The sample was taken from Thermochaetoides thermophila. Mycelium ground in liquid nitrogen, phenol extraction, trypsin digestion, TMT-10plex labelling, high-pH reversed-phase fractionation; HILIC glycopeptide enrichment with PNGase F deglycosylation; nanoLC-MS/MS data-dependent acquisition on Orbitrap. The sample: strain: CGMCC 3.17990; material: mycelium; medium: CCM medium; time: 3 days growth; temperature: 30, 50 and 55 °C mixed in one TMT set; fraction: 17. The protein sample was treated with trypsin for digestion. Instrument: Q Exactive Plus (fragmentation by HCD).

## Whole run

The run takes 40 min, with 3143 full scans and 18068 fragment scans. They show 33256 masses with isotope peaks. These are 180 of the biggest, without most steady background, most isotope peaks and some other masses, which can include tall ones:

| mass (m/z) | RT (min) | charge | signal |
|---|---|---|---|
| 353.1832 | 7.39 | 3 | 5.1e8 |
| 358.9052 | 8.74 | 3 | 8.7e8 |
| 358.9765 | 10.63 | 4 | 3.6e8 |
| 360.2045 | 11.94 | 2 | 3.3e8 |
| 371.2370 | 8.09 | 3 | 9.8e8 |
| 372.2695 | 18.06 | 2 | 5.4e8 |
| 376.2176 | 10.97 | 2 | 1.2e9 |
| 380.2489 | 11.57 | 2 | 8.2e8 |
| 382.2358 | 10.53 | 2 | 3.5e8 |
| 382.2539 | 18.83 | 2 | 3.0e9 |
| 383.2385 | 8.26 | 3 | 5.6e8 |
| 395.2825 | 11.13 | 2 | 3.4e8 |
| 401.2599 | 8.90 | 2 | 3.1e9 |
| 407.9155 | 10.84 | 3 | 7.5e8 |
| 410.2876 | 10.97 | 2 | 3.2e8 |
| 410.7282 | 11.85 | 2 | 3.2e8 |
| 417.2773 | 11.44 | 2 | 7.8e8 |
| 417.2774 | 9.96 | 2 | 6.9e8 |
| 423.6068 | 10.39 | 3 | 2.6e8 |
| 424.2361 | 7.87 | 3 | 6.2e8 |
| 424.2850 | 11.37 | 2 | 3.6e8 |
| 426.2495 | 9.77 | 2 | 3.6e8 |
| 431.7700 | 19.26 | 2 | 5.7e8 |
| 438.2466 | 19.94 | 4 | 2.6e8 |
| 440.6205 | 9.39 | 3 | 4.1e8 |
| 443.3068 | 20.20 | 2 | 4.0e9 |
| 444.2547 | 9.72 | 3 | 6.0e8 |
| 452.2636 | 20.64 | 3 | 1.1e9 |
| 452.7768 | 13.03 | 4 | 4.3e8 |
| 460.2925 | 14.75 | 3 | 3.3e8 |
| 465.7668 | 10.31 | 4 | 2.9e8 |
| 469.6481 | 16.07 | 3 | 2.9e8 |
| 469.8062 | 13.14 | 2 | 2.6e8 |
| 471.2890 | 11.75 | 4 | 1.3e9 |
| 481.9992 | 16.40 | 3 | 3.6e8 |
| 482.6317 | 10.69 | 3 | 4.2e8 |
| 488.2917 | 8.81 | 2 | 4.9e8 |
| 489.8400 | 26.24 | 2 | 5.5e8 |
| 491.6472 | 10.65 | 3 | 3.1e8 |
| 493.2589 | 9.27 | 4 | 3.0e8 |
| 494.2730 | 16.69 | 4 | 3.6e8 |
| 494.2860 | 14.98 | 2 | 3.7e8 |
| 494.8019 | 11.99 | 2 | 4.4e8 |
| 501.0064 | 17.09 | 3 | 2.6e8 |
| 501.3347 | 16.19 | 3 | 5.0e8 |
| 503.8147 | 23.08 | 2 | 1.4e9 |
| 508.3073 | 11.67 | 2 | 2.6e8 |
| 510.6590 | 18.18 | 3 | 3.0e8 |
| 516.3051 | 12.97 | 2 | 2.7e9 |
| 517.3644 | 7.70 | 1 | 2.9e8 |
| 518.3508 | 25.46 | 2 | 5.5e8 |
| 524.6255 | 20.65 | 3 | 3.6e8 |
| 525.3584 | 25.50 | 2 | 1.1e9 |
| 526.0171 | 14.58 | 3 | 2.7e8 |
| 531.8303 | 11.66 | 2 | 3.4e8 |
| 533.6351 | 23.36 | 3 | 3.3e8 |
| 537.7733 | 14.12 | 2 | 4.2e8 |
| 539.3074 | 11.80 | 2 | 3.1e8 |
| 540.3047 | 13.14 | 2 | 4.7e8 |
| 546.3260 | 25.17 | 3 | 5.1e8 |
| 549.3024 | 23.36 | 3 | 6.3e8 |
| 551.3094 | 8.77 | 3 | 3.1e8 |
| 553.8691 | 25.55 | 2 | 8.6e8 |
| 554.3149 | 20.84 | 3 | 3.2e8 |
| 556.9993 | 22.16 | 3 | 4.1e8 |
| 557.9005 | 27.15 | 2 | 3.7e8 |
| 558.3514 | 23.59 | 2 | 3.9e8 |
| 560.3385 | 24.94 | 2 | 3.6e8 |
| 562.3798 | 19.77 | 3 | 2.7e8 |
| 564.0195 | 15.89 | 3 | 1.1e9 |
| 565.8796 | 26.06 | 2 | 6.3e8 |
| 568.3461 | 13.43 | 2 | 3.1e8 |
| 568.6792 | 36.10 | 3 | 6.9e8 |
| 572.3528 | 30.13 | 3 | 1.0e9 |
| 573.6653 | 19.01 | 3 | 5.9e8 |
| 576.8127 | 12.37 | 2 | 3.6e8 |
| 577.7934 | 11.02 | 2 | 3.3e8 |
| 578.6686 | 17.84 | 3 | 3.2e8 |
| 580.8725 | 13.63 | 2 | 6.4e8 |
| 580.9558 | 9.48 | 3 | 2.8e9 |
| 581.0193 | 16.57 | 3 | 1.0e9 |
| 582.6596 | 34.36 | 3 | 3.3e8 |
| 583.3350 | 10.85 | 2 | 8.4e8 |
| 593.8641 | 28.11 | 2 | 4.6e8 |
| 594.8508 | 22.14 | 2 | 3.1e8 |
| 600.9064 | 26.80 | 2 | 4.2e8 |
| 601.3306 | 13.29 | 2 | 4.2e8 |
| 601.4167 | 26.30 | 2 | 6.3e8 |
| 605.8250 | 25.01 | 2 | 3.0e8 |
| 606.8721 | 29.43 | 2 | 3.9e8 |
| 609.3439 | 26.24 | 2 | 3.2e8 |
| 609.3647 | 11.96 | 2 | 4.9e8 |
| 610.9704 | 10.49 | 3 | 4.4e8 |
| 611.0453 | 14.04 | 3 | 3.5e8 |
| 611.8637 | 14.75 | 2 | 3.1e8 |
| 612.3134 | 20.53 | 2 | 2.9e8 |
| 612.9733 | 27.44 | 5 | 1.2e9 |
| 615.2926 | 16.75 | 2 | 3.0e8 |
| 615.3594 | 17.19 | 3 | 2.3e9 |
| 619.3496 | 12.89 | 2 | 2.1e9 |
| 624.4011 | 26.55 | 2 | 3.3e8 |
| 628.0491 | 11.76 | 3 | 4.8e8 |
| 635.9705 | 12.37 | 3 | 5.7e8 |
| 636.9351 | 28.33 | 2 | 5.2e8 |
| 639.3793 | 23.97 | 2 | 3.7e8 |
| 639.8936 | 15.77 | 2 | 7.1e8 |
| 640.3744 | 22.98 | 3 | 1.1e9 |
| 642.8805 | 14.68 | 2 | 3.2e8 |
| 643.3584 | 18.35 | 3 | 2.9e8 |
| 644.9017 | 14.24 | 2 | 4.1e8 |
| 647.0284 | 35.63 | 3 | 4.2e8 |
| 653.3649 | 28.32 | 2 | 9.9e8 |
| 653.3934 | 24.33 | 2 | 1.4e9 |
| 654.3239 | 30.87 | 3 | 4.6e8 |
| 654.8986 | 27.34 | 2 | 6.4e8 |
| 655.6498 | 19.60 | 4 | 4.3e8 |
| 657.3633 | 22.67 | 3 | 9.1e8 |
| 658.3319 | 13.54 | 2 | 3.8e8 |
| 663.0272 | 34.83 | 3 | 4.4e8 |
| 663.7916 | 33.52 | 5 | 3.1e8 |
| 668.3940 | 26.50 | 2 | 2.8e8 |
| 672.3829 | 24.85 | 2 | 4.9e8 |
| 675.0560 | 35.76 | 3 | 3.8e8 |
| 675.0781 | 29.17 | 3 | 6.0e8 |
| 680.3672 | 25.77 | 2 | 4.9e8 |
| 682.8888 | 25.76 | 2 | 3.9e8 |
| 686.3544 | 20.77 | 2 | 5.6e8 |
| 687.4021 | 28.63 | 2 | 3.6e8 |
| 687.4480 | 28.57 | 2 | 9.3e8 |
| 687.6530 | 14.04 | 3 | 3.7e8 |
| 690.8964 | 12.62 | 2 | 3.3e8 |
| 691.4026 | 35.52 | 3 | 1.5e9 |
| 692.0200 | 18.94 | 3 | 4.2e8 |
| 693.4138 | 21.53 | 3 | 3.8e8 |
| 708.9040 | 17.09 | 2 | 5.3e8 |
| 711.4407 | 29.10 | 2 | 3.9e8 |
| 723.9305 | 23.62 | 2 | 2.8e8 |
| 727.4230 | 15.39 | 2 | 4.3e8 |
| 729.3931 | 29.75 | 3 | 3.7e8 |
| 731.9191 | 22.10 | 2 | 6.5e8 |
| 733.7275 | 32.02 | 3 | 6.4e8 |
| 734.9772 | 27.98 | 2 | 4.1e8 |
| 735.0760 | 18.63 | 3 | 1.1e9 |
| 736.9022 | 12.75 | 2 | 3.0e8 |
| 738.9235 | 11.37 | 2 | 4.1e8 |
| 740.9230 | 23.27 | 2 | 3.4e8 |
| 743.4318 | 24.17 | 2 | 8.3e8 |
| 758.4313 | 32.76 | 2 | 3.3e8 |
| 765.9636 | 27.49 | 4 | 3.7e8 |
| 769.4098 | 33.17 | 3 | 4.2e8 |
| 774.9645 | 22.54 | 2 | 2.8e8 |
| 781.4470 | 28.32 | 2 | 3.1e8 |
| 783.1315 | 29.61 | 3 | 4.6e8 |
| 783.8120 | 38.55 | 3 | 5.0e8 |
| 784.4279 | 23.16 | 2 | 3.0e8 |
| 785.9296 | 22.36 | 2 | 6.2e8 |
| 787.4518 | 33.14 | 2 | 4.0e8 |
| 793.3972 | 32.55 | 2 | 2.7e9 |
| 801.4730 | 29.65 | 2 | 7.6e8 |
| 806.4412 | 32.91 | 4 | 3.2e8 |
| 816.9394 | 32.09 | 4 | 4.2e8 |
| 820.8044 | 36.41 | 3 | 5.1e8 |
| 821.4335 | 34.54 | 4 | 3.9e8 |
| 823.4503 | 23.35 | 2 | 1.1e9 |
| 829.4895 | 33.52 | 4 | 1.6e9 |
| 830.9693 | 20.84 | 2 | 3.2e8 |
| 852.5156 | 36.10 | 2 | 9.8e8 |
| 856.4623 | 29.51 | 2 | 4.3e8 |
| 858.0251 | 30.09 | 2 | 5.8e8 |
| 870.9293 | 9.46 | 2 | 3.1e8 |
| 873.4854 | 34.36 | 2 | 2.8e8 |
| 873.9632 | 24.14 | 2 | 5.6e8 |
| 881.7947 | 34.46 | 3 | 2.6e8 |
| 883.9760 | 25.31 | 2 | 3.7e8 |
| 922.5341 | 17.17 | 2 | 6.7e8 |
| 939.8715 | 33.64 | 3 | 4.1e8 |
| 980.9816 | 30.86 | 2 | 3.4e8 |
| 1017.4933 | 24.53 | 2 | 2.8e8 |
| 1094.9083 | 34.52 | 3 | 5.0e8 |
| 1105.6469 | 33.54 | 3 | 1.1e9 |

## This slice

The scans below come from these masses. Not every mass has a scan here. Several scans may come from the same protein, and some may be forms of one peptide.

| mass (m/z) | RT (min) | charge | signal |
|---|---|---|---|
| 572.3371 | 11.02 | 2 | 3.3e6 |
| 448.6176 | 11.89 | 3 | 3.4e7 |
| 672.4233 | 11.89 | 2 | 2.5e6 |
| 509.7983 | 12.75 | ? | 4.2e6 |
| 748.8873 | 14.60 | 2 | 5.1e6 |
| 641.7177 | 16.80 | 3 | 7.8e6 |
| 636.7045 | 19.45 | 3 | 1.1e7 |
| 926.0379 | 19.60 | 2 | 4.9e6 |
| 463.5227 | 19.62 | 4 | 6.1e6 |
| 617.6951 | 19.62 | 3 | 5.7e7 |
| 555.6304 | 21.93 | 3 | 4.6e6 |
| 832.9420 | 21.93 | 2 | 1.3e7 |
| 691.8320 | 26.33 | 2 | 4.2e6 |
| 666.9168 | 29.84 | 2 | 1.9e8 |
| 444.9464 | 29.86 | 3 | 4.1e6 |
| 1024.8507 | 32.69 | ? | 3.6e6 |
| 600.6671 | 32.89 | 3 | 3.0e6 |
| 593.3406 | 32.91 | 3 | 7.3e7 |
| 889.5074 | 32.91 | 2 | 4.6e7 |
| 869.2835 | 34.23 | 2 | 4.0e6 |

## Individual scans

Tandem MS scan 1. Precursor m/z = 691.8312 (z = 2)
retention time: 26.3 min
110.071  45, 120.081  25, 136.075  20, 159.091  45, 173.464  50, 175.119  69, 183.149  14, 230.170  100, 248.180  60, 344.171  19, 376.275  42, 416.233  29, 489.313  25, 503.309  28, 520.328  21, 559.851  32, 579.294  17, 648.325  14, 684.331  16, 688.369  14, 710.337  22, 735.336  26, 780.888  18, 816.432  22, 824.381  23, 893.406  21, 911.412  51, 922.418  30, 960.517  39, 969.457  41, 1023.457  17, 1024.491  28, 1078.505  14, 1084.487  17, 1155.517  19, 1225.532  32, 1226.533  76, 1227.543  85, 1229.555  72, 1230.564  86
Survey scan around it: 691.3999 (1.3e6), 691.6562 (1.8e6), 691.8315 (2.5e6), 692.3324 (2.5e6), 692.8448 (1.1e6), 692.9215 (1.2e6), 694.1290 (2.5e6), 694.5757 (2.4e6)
Peak labels: [(175.119, "y(1) +R"), (648.325, "y(5)"), (735.336, "b(4)"), (159.091, "Imm-W"), (230.170, "cleaved tag")]
Proposed peptide: [TMT6plex]-MMNEWVGMR (fairly confident)

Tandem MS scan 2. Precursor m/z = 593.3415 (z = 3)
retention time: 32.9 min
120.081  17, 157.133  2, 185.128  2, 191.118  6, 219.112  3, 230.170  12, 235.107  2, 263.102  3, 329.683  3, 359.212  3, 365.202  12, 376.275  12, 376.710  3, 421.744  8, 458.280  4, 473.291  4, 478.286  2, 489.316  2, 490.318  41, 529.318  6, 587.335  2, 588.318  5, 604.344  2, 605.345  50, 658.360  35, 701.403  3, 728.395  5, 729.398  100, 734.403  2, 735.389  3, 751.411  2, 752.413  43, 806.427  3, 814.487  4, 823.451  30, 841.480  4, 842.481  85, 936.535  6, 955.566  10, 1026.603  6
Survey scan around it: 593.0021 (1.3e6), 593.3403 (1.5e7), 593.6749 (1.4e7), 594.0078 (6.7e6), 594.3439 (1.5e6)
Peak labels: [(376.275, "y(1) +K[TMT6plex]"), (490.318, "y(2) +N"), (605.345, "y(3) +D"), (752.413, "y(4) +F"), (376.710, "y(4)^2+"), (823.451, "y(5) +A"), (936.535, "y(6) +L"), (359.212, "b(1) +[TMT6plex]-E"), (458.280, "b(2) +V"), (529.318, "b(3) +A"), (658.360, "b(4) +E"), (729.398, "b(5) +A"), (842.481, "b(6) +L"), (955.566, "b(7) +L"), (1026.603, "b(8) +A"), (473.291, "y(2)-NH3"), (588.318, "y(3)-NH3"), (734.403, "y(4)-H2O"), (735.389, "y(4)-NH3"), (806.427, "y(5)-NH3"), (701.403, "y(11)-H2O^2+"), (814.487, "a(6)"), (587.335, "parent-H2O^3+"), (157.133, "int(AL-CO)"), (185.128, "int(AL)"), (191.118, "int(AF-CO)"), (219.112, "int(AF)"), (235.107, "int(FD-CO)"), (263.102, "int(FD)"), (120.081, "Imm-F"), (230.170, "cleaved tag")]
Proposed peptide: [TMT6plex]-EVAEALLAFDNK[TMT6plex] (confident)

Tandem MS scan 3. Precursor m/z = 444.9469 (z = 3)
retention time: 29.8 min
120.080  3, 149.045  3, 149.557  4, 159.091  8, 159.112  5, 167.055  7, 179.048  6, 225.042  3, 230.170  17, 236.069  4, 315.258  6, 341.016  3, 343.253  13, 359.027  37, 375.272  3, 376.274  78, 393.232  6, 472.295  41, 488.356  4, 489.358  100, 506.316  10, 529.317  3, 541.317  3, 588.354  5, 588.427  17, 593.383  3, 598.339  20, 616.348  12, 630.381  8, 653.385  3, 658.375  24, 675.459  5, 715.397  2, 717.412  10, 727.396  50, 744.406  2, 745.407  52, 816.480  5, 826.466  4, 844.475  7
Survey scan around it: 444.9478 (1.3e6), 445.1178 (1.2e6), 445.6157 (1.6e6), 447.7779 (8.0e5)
Peak labels: [(376.274, "y(1) +K[TMT6plex]"), (489.358, "y(2) +L"), (588.427, "y(3) +V"), (675.459, "y(4) +S"), (343.253, "b(1) +[TMT6plex]-L"), (472.295, "b(2) +E"), (658.375, "b(3) +W"), (745.407, "b(4) +S"), (844.475, "b(5) +V"), (727.396, "b(4)-H2O"), (826.466, "b(5)-H2O"), (315.258, "a(1)"), (630.381, "a(3)"), (717.412, "a(4)"), (816.480, "a(5)"), (159.091, "Imm-W"), (230.170, "cleaved tag")]
Proposed peptide: [TMT6plex]-LEWSVLK[TMT6plex] (confident)

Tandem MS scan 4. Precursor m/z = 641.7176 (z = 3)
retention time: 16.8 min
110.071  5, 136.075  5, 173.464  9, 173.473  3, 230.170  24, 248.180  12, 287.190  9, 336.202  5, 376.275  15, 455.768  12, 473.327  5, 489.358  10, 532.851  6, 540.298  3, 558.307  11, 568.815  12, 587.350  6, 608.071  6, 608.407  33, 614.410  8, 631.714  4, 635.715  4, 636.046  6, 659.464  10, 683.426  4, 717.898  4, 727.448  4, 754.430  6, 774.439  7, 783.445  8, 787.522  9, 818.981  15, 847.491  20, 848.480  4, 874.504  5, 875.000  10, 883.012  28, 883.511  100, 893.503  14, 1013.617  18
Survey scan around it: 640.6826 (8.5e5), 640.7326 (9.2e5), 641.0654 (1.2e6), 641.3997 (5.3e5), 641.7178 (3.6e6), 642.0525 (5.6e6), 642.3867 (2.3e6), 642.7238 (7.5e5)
Peak labels: [(376.275, "y(1) +K[TMT6plex]"), (489.358, "y(2) +L"), (659.464, "y(4) +GL"), (787.522, "y(5) +Q"), (1013.617, "y(7) +PE"), (683.426, "y(10)^2+ +PVR"), (818.981, "y(13)^2+ +PSS"), (287.190, "b(1) +[TMT6plex]-G"), (558.307, "b(4) +PSS"), (754.430, "b(6) +PV"), (455.768, "b(7)^2+ +R"), (568.815, "b(9)^2+ +PE"), (717.898, "b(12)^2+ +QGL"), (774.439, "b(13)^2+ +L"), (540.298, "b(4)-H2O"), (893.503, "b(7)-NH3"), (635.715, "parent-H2O^3+"), (636.046, "parent-NH3^3+"), (230.170, "cleaved tag")]
Proposed peptide: [TMT6plex]-GPSSPVRPEQGLLK[TMT6plex] (confident)

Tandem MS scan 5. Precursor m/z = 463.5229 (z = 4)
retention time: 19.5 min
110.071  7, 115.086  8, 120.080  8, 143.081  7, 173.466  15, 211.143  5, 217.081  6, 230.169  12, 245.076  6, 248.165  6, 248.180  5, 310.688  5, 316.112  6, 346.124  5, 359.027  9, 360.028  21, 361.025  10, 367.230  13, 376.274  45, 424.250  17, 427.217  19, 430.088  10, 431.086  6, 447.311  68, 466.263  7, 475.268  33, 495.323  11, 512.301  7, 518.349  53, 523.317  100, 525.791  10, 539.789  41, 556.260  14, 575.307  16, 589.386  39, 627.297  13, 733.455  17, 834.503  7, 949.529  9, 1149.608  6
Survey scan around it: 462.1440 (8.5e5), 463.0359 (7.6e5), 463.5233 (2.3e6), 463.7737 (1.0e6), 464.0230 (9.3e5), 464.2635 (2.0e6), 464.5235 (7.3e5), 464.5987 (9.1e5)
Peak labels: [(376.274, "y(1) +K[TMT6plex]"), (447.311, "y(2) +A"), (518.349, "y(3) +A"), (589.386, "y(4) +A"), (367.230, "b(1) +[TMT6plex]-H"), (424.250, "b(2) +G"), (523.317, "b(3) +V"), (310.688, "b(4)^2+ +P"), (733.455, "b(5) +L"), (834.503, "b(6) +T"), (949.529, "b(7) +D"), (475.268, "b(7)^2+"), (539.789, "b(8)^2+ +E"), (1149.608, "b(9) +A"), (575.307, "b(9)^2+"), (466.263, "b(7)-H2O^2+"), (495.323, "a(3)"), (115.086, "int(AA-CO)"), (143.081, "int(AA)"), (211.143, "int(PL)"), (217.081, "int(TD)"), (245.076, "int(DE)"), (316.112, "int(DEA)"), (346.124, "int(TDE)"), (427.217, "int(PLTD)"), (556.260, "int(PLTDE)"), (627.297, "int(PLTDEA)"), (110.071, "Imm-H"), (230.169, "cleaved tag")]
Proposed peptide: [TMT6plex]-HGVPLTDEALAAAK[TMT6plex] (confident)

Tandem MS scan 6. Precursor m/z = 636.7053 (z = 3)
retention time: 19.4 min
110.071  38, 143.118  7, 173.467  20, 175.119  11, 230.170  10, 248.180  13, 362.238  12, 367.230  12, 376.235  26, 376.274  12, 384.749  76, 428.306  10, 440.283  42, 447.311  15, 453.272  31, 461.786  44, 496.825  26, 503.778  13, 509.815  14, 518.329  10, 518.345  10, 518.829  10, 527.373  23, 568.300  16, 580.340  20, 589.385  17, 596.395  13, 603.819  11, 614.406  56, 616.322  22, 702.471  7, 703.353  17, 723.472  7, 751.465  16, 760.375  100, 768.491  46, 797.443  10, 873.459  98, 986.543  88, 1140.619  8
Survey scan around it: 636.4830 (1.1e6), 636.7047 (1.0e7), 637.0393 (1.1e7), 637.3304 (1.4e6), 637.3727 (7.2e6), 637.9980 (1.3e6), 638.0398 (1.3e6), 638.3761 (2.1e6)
Compared with scan 5, this peptide measures about 57.03 Da heavier. Shared peaks include that scan's y(1), y(2), y(3) and y(4). Moved by the same mass, divided by the ion's charge: scan 5's b(3) to 580.340, b(7)^2+ to 503.778, b(8)^2+ to 568.300, b(9)^2+ to 603.819.
Peak labels: [(376.274, "y(1) +K[TMT6plex]"), (447.311, "y(2) +A"), (518.345, "y(3) +A"), (589.385, "y(4) +A"), (702.471, "y(5) +L"), (580.340, "b(3) +[TMT6plex]-H[Carbamidomethyl]GV"), (503.778, "b(7)^2+"), (568.300, "b(8)^2+ +E"), (603.819, "b(9)^2+ +A"), (453.272, "a(2)"), (110.071, "Imm-H"), (230.170, "cleaved tag")]
Proposed peptide: [TMT6plex]-H[Carbamidomethyl]GVPLTDEALAAAK[TMT6plex] (tentative)

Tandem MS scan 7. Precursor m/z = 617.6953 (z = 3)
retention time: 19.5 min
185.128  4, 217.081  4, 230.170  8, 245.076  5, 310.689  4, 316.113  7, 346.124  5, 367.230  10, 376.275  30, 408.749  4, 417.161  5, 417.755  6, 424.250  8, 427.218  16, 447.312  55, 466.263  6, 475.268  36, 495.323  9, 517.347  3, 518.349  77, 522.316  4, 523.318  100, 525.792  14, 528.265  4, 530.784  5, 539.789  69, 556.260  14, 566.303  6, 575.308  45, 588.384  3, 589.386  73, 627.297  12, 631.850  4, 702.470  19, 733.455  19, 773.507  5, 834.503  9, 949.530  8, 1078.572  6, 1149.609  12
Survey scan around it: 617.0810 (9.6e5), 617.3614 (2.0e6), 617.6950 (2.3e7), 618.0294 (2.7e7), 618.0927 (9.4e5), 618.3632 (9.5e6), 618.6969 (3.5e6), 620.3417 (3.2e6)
Same neutral mass as scan 5, in a different charge state and at about the same time. The peaks in common include scan 5's b(7)^2+, b(8)^2+, b(9), b(9)^2+, y(1), y(2), y(3) and y(4).
Peak labels: [(376.275, "y(1) +K[TMT6plex]"), (447.312, "y(2) +A"), (518.349, "y(3) +A"), (589.386, "y(4) +A"), (702.470, "y(5) +L"), (773.507, "y(6) +A"), (367.230, "b(1) +[TMT6plex]-H"), (424.250, "b(2) +G"), (523.318, "b(3) +V"), (310.689, "b(4)^2+ +P"), (733.455, "b(5) +L"), (834.503, "b(6) +T"), (417.755, "b(6)^2+"), (949.530, "b(7) +D"), (475.268, "b(7)^2+"), (1078.572, "b(8) +E"), (539.789, "b(8)^2+"), (1149.609, "b(9) +A"), (575.308, "b(9)^2+"), (631.850, "b(10)^2+ +L"), (408.749, "b(6)-H2O^2+"), (466.263, "b(7)-H2O^2+"), (530.784, "b(8)-H2O^2+"), (566.303, "b(9)-H2O^2+"), (495.323, "a(3)"), (185.128, "int(AL)"), (217.081, "int(TD)"), (245.076, "int(DE)"), (316.113, "int(DEA)"), (346.124, "int(TDE)"), (417.161, "int(TDEA)"), (427.218, "int(PLTD)"), (556.260, "int(PLTDE)"), (627.297, "int(PLTDEA)"), (230.170, "cleaved tag")]
Proposed peptide: [TMT6plex]-HGVPLTDEALAAAK[TMT6plex] (confident)

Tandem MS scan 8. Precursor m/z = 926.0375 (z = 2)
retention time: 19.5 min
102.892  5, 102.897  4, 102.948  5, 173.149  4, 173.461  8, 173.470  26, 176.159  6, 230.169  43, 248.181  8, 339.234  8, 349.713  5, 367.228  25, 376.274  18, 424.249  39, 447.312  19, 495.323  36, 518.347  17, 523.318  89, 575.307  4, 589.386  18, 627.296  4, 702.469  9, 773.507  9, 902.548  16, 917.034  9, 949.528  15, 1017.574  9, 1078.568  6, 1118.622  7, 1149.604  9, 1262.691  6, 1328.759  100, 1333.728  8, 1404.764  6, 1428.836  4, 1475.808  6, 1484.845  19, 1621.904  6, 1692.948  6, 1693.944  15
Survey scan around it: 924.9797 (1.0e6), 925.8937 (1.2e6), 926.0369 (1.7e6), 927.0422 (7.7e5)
Same neutral mass as scan 5, in a different charge state and at about the same time. The peaks in common include scan 5's b(3), b(7), b(9), b(9)^2+, y(1), y(2), y(3) and y(4).
Peak labels: [(376.274, "y(1) +K[TMT6plex]"), (447.312, "y(2) +A"), (518.347, "y(3) +A"), (589.386, "y(4) +A"), (702.469, "y(5) +L"), (773.507, "y(6) +A"), (902.548, "y(7) +E"), (1017.574, "y(8) +D"), (1118.622, "y(9) +T"), (1328.759, "y(11) +PL"), (1484.845, "y(13) +GV"), (367.228, "b(1) +[TMT6plex]-H"), (424.249, "b(2) +G"), (523.318, "b(3) +V"), (949.528, "b(7)"), (1078.568, "b(8) +E"), (1149.604, "b(9) +A"), (575.307, "b(9)^2+"), (1262.691, "b(10) +L"), (1333.728, "b(11) +A"), (1404.764, "b(12) +A"), (1475.808, "b(13) +A"), (339.234, "a(1)"), (495.323, "a(3)"), (917.034, "parent-H2O^2+"), (627.296, "int(PLTDEA)"), (230.169, "cleaved tag")]
Proposed peptide: [TMT6plex]-HGVPLTDEALAAAK[TMT6plex] (confident)

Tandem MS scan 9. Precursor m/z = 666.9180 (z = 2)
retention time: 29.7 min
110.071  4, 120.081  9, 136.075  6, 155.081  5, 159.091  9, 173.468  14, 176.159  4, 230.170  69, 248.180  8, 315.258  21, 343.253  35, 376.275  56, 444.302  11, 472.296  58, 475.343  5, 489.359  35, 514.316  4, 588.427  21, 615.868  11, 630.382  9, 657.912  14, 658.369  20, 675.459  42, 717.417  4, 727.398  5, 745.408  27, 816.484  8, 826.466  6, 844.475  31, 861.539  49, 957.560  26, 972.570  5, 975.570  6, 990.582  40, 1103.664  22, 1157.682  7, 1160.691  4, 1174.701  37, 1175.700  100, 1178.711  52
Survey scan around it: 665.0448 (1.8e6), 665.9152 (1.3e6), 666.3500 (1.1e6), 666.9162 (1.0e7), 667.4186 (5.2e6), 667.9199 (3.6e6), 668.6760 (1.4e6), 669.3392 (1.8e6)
The same neutral mass as scan 3, in a different charge state and at about the same time. Shared peaks include scan 3's b(2), b(3), b(4), b(5), y(1), y(2), y(3) and y(4).
Peak labels: [(376.275, "y(1) +K[TMT6plex]"), (489.359, "y(2) +L"), (588.427, "y(3) +V"), (675.459, "y(4) +S"), (861.539, "y(5) +W"), (990.582, "y(6) +E"), (343.253, "b(1) +[TMT6plex]-L"), (472.296, "b(2) +E"), (658.369, "b(3) +W"), (745.408, "b(4) +S"), (844.475, "b(5) +V"), (957.560, "b(6) +L"), (972.570, "y(6)-H2O"), (727.398, "b(4)-H2O"), (826.466, "b(5)-H2O"), (315.258, "a(1)"), (444.302, "a(2)"), (630.382, "a(3)"), (717.417, "a(4)"), (816.484, "a(5)"), (657.912, "parent-H2O^2+"), (159.091, "Imm-W"), (230.170, "cleaved tag")]
Proposed peptide: [TMT6plex]-LEWSVLK[TMT6plex] (confident)

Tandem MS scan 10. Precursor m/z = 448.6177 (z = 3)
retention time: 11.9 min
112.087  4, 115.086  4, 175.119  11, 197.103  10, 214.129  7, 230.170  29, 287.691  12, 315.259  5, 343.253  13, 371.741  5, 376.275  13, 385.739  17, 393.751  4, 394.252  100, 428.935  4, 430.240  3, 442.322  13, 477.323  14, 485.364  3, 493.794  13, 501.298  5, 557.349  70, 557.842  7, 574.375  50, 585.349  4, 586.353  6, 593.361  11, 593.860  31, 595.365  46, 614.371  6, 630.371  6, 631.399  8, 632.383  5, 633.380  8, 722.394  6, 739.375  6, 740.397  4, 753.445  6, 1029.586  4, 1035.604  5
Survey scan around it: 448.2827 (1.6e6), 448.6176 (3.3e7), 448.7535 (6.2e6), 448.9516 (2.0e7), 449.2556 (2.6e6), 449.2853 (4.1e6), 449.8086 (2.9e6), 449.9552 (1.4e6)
Peak labels: [(376.275, "y(1) +K[TMT6plex]"), (477.323, "y(2) +T"), (574.375, "y(3) +P"), (287.691, "y(3)^2+"), (394.252, "y(5)^2+ +GR"), (501.298, "y(7)^2+ +VN[Deamidated]"), (343.253, "b(1) +[TMT6plex]-L"), (442.322, "b(2) +V"), (557.349, "b(3) +N[Deamidated]"), (614.371, "b(4) +G"), (385.739, "b(5)^2+ +R"), (753.445, "b(5)-NH3"), (315.259, "a(1)"), (214.129, "int(GR)"), (112.087, "Imm-R-NH3"), (230.170, "cleaved tag")]
Proposed peptide: [TMT6plex]-LVN[Deamidated]GRPTK[TMT6plex] (confident)

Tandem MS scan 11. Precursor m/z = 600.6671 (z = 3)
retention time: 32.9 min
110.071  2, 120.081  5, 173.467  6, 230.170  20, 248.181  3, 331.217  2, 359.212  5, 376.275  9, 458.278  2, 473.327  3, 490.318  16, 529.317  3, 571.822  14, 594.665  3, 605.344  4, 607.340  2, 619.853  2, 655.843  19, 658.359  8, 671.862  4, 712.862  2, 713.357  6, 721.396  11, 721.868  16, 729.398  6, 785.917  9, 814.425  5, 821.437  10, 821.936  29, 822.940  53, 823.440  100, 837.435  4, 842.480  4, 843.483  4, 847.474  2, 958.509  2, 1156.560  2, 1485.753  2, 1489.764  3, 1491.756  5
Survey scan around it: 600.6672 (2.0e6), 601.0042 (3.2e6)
Peak labels: no ion series assigned
Proposed peptide: unknown

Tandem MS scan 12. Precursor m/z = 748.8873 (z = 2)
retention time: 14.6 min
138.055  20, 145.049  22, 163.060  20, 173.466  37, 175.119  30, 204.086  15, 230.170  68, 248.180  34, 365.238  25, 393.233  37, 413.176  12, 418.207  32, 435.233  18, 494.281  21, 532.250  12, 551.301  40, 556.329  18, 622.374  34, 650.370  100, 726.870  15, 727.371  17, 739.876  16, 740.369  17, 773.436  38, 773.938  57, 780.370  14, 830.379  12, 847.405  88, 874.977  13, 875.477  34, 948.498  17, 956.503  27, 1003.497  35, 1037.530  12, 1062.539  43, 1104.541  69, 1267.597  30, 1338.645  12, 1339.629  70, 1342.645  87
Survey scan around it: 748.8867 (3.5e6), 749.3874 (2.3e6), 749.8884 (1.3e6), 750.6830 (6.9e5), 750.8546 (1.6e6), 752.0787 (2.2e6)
Peak labels: [(175.119, "y(1) +R"), (435.233, "y(3) +PY"), (847.405, "y(7)"), (1003.497, "y(9) +GV"), (1104.541, "y(10) +T"), (393.233, "b(1) +[TMT6plex]-Y"), (494.281, "b(2) +T"), (551.301, "b(3) +G"), (650.370, "b(4) +V"), (948.498, "b(7) +PSN"), (1062.539, "b(8) +N"), (418.207, "y(3)-NH3"), (532.250, "y(4)-NH3"), (830.379, "y(7)-NH3"), (365.238, "a(1)"), (622.374, "a(4)"), (739.876, "parent-H2O^2+"), (740.369, "parent-NH3^2+"), (413.176, "int(PSNN)"), (230.170, "cleaved tag")]
Proposed peptide: [TMT6plex]-YTGVPSNNPYR (confident)

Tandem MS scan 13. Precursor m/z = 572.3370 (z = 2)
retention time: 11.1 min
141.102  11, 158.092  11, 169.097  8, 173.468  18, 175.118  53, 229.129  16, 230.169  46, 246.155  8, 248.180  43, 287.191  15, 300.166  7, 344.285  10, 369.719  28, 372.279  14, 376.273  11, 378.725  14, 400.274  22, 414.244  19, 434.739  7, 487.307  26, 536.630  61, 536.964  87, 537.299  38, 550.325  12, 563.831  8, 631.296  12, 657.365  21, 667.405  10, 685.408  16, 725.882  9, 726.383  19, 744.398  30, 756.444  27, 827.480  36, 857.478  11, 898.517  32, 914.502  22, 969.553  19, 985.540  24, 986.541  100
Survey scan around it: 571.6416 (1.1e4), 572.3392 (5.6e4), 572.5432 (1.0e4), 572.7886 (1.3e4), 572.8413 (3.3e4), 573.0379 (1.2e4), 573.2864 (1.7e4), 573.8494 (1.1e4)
Peak labels: [(175.118, "y(1) +R"), (246.155, "y(2) +A"), (657.365, "y(7)"), (744.398, "y(8) +S"), (857.478, "y(9) +I"), (287.191, "b(1) +[TMT6plex]-G"), (400.274, "b(2) +I"), (487.307, "b(3) +S"), (685.408, "b(5) +PT"), (756.444, "b(6) +A"), (827.480, "b(7) +A"), (898.517, "b(8) +A"), (969.553, "b(9) +A"), (158.092, "y(1)-NH3"), (229.129, "y(2)-NH3"), (300.166, "y(3)-NH3"), (726.383, "y(8)-H2O"), (372.279, "a(2)"), (230.169, "cleaved tag")]
Proposed peptide: [TMT6plex]-GISPTAAAAR (confident)

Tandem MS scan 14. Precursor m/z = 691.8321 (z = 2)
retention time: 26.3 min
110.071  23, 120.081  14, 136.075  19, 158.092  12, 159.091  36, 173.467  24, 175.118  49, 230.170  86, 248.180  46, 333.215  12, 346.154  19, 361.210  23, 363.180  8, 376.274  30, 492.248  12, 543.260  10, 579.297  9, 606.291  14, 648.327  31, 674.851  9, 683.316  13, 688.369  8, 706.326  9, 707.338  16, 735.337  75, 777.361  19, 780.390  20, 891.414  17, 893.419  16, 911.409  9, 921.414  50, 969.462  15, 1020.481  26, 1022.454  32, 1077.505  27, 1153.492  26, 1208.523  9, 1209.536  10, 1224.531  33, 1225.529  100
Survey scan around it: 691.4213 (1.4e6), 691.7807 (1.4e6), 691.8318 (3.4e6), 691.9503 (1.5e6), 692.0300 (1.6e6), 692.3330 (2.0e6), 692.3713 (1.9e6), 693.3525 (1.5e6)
The same precursor as scan 1 and at about the same time. Shared peaks include that scan's b(4), y(1) and y(5).
Peak labels: [(175.118, "y(1) +R"), (363.180, "y(3) +GM"), (648.327, "y(5) +WV"), (777.361, "y(6) +E"), (891.414, "y(7) +N"), (1022.454, "y(8) +M"), (361.210, "b(1) +[TMT6plex]-M"), (492.248, "b(2) +M"), (606.291, "b(3) +N"), (735.337, "b(4) +E"), (921.414, "b(5) +W"), (1020.481, "b(6) +V"), (1077.505, "b(7) +G"), (158.092, "y(1)-NH3"), (346.154, "y(3)-NH3"), (333.215, "a(1)"), (707.338, "a(4)"), (893.419, "a(5)"), (683.316, "parent-NH3^2+"), (159.091, "Imm-W"), (230.170, "cleaved tag")]
Proposed peptide: [TMT6plex]-MMNEWVGMR (confident)

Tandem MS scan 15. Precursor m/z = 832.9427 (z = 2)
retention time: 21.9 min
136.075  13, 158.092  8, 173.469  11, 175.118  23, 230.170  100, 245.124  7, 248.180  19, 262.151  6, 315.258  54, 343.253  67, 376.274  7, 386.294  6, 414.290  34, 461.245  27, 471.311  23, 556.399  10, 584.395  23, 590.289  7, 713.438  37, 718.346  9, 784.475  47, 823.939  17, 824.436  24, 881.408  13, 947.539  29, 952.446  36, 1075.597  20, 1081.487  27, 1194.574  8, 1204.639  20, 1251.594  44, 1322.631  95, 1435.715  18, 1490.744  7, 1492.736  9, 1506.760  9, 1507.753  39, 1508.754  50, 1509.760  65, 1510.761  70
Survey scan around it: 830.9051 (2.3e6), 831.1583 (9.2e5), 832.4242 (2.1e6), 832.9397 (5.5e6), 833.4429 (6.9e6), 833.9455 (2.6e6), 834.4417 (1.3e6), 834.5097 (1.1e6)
Peak labels: [(175.118, "y(1) +R"), (262.151, "y(2) +S"), (461.245, "y(4) +QA"), (590.289, "y(5) +E"), (718.346, "y(6) +Q"), (881.408, "y(7) +Y"), (952.446, "y(8) +A"), (1081.487, "y(9) +E"), (1194.574, "y(10) +L"), (1251.594, "y(11) +G"), (1322.631, "y(12) +A"), (343.253, "b(1) +[TMT6plex]-I"), (414.290, "b(2) +A"), (471.311, "b(3) +G"), (584.395, "b(4) +L"), (713.438, "b(5) +E"), (784.475, "b(6) +A"), (947.539, "b(7) +Y"), (1075.597, "b(8) +Q"), (1204.639, "b(9) +E"), (158.092, "y(1)-NH3"), (245.124, "y(2)-NH3"), (315.258, "a(1)"), (386.294, "a(2)"), (556.399, "a(4)"), (823.939, "parent-H2O^2+"), (824.436, "parent-NH3^2+"), (136.075, "Imm-Y"), (230.170, "cleaved tag")]
Proposed peptide: [TMT6plex]-IAGLEAYQEQASR (confident)

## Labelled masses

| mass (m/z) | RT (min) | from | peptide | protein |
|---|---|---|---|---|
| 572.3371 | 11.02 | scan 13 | [TMT6plex]-GISPTAAAAR | Putative cell fusion protein (G0S1S1) |
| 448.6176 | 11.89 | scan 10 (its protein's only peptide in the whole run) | [TMT6plex]-LVN[Deamidated]GRPTK[TMT6plex] | Translocon-associated protein subunit alpha (G0SGC8) (rests on one peptide) |
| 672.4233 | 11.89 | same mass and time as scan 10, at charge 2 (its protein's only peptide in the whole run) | [TMT6plex]-LVN[Deamidated]GRPTK[TMT6plex] | Translocon-associated protein subunit alpha (G0SGC8) (rests on one peptide) |
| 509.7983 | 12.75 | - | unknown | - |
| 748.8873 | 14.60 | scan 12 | [TMT6plex]-YTGVPSNNPYR | Putative cell fusion protein (G0S1S1) |
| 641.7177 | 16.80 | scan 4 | [TMT6plex]-GPSSPVRPEQGLLK[TMT6plex] | 3-isopropylmalate dehydrogenase (G0S522) |
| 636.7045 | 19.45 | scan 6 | [TMT6plex]-H[Carbamidomethyl]GVPLTDEALAAAK[TMT6plex] (uncertain) | 3-isopropylmalate dehydrogenase (G0S522), if the peptide is right |
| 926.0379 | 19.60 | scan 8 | [TMT6plex]-HGVPLTDEALAAAK[TMT6plex] | 3-isopropylmalate dehydrogenase (G0S522) |
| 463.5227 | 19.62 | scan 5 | [TMT6plex]-HGVPLTDEALAAAK[TMT6plex] | 3-isopropylmalate dehydrogenase (G0S522) |
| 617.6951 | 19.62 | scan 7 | [TMT6plex]-HGVPLTDEALAAAK[TMT6plex] | 3-isopropylmalate dehydrogenase (G0S522) |
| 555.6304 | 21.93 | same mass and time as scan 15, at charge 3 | [TMT6plex]-IAGLEAYQEQASR | Putative cell fusion protein (G0S1S1) |
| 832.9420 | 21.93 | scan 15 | [TMT6plex]-IAGLEAYQEQASR | Putative cell fusion protein (G0S1S1) |
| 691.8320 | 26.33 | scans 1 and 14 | [TMT6plex]-MMNEWVGMR | N-acetyltransferase-like protein (G0SG30) |
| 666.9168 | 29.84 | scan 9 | [TMT6plex]-LEWSVLK[TMT6plex] | N-acetyltransferase-like protein (G0SG30) |
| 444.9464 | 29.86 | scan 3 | [TMT6plex]-LEWSVLK[TMT6plex] | N-acetyltransferase-like protein (G0SG30) |
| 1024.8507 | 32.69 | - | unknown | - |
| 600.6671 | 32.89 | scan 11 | unknown | - |
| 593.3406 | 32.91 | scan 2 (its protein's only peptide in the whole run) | [TMT6plex]-EVAEALLAFDNK[TMT6plex] | Phenol 2-monooxygenase-like protein (G0S261) (rests on one peptide) |
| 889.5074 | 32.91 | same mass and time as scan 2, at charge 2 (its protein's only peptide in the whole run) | [TMT6plex]-EVAEALLAFDNK[TMT6plex] | Phenol 2-monooxygenase-like protein (G0S261) (rests on one peptide) |
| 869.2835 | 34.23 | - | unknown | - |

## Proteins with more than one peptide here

- Scans 1, 3, 9 and 14: 2 peptides of N-acetyltransferase-like protein (CTHT_0064840, G0SG30, Chaetomium thermophilum). These scans cover residues 141-147 and 163-171 of its 185 residues.
- Scans 4, 5, 7 and 8: 2 peptides of 3-isopropylmalate dehydrogenase (CTHT_0023800, G0S522, Chaetomium thermophilum). These scans cover residues 841-854 and 870-883 of its 1155 residues. Scan 6 may belong here too.
- Scans 12, 13 and 15: 3 peptides of Putative cell fusion protein (CTHT_0014600, G0S1S1, Chaetomium thermophilum). These scans cover residues 488-498, 1069-1081 and 1136-1145 of its 1512 residues.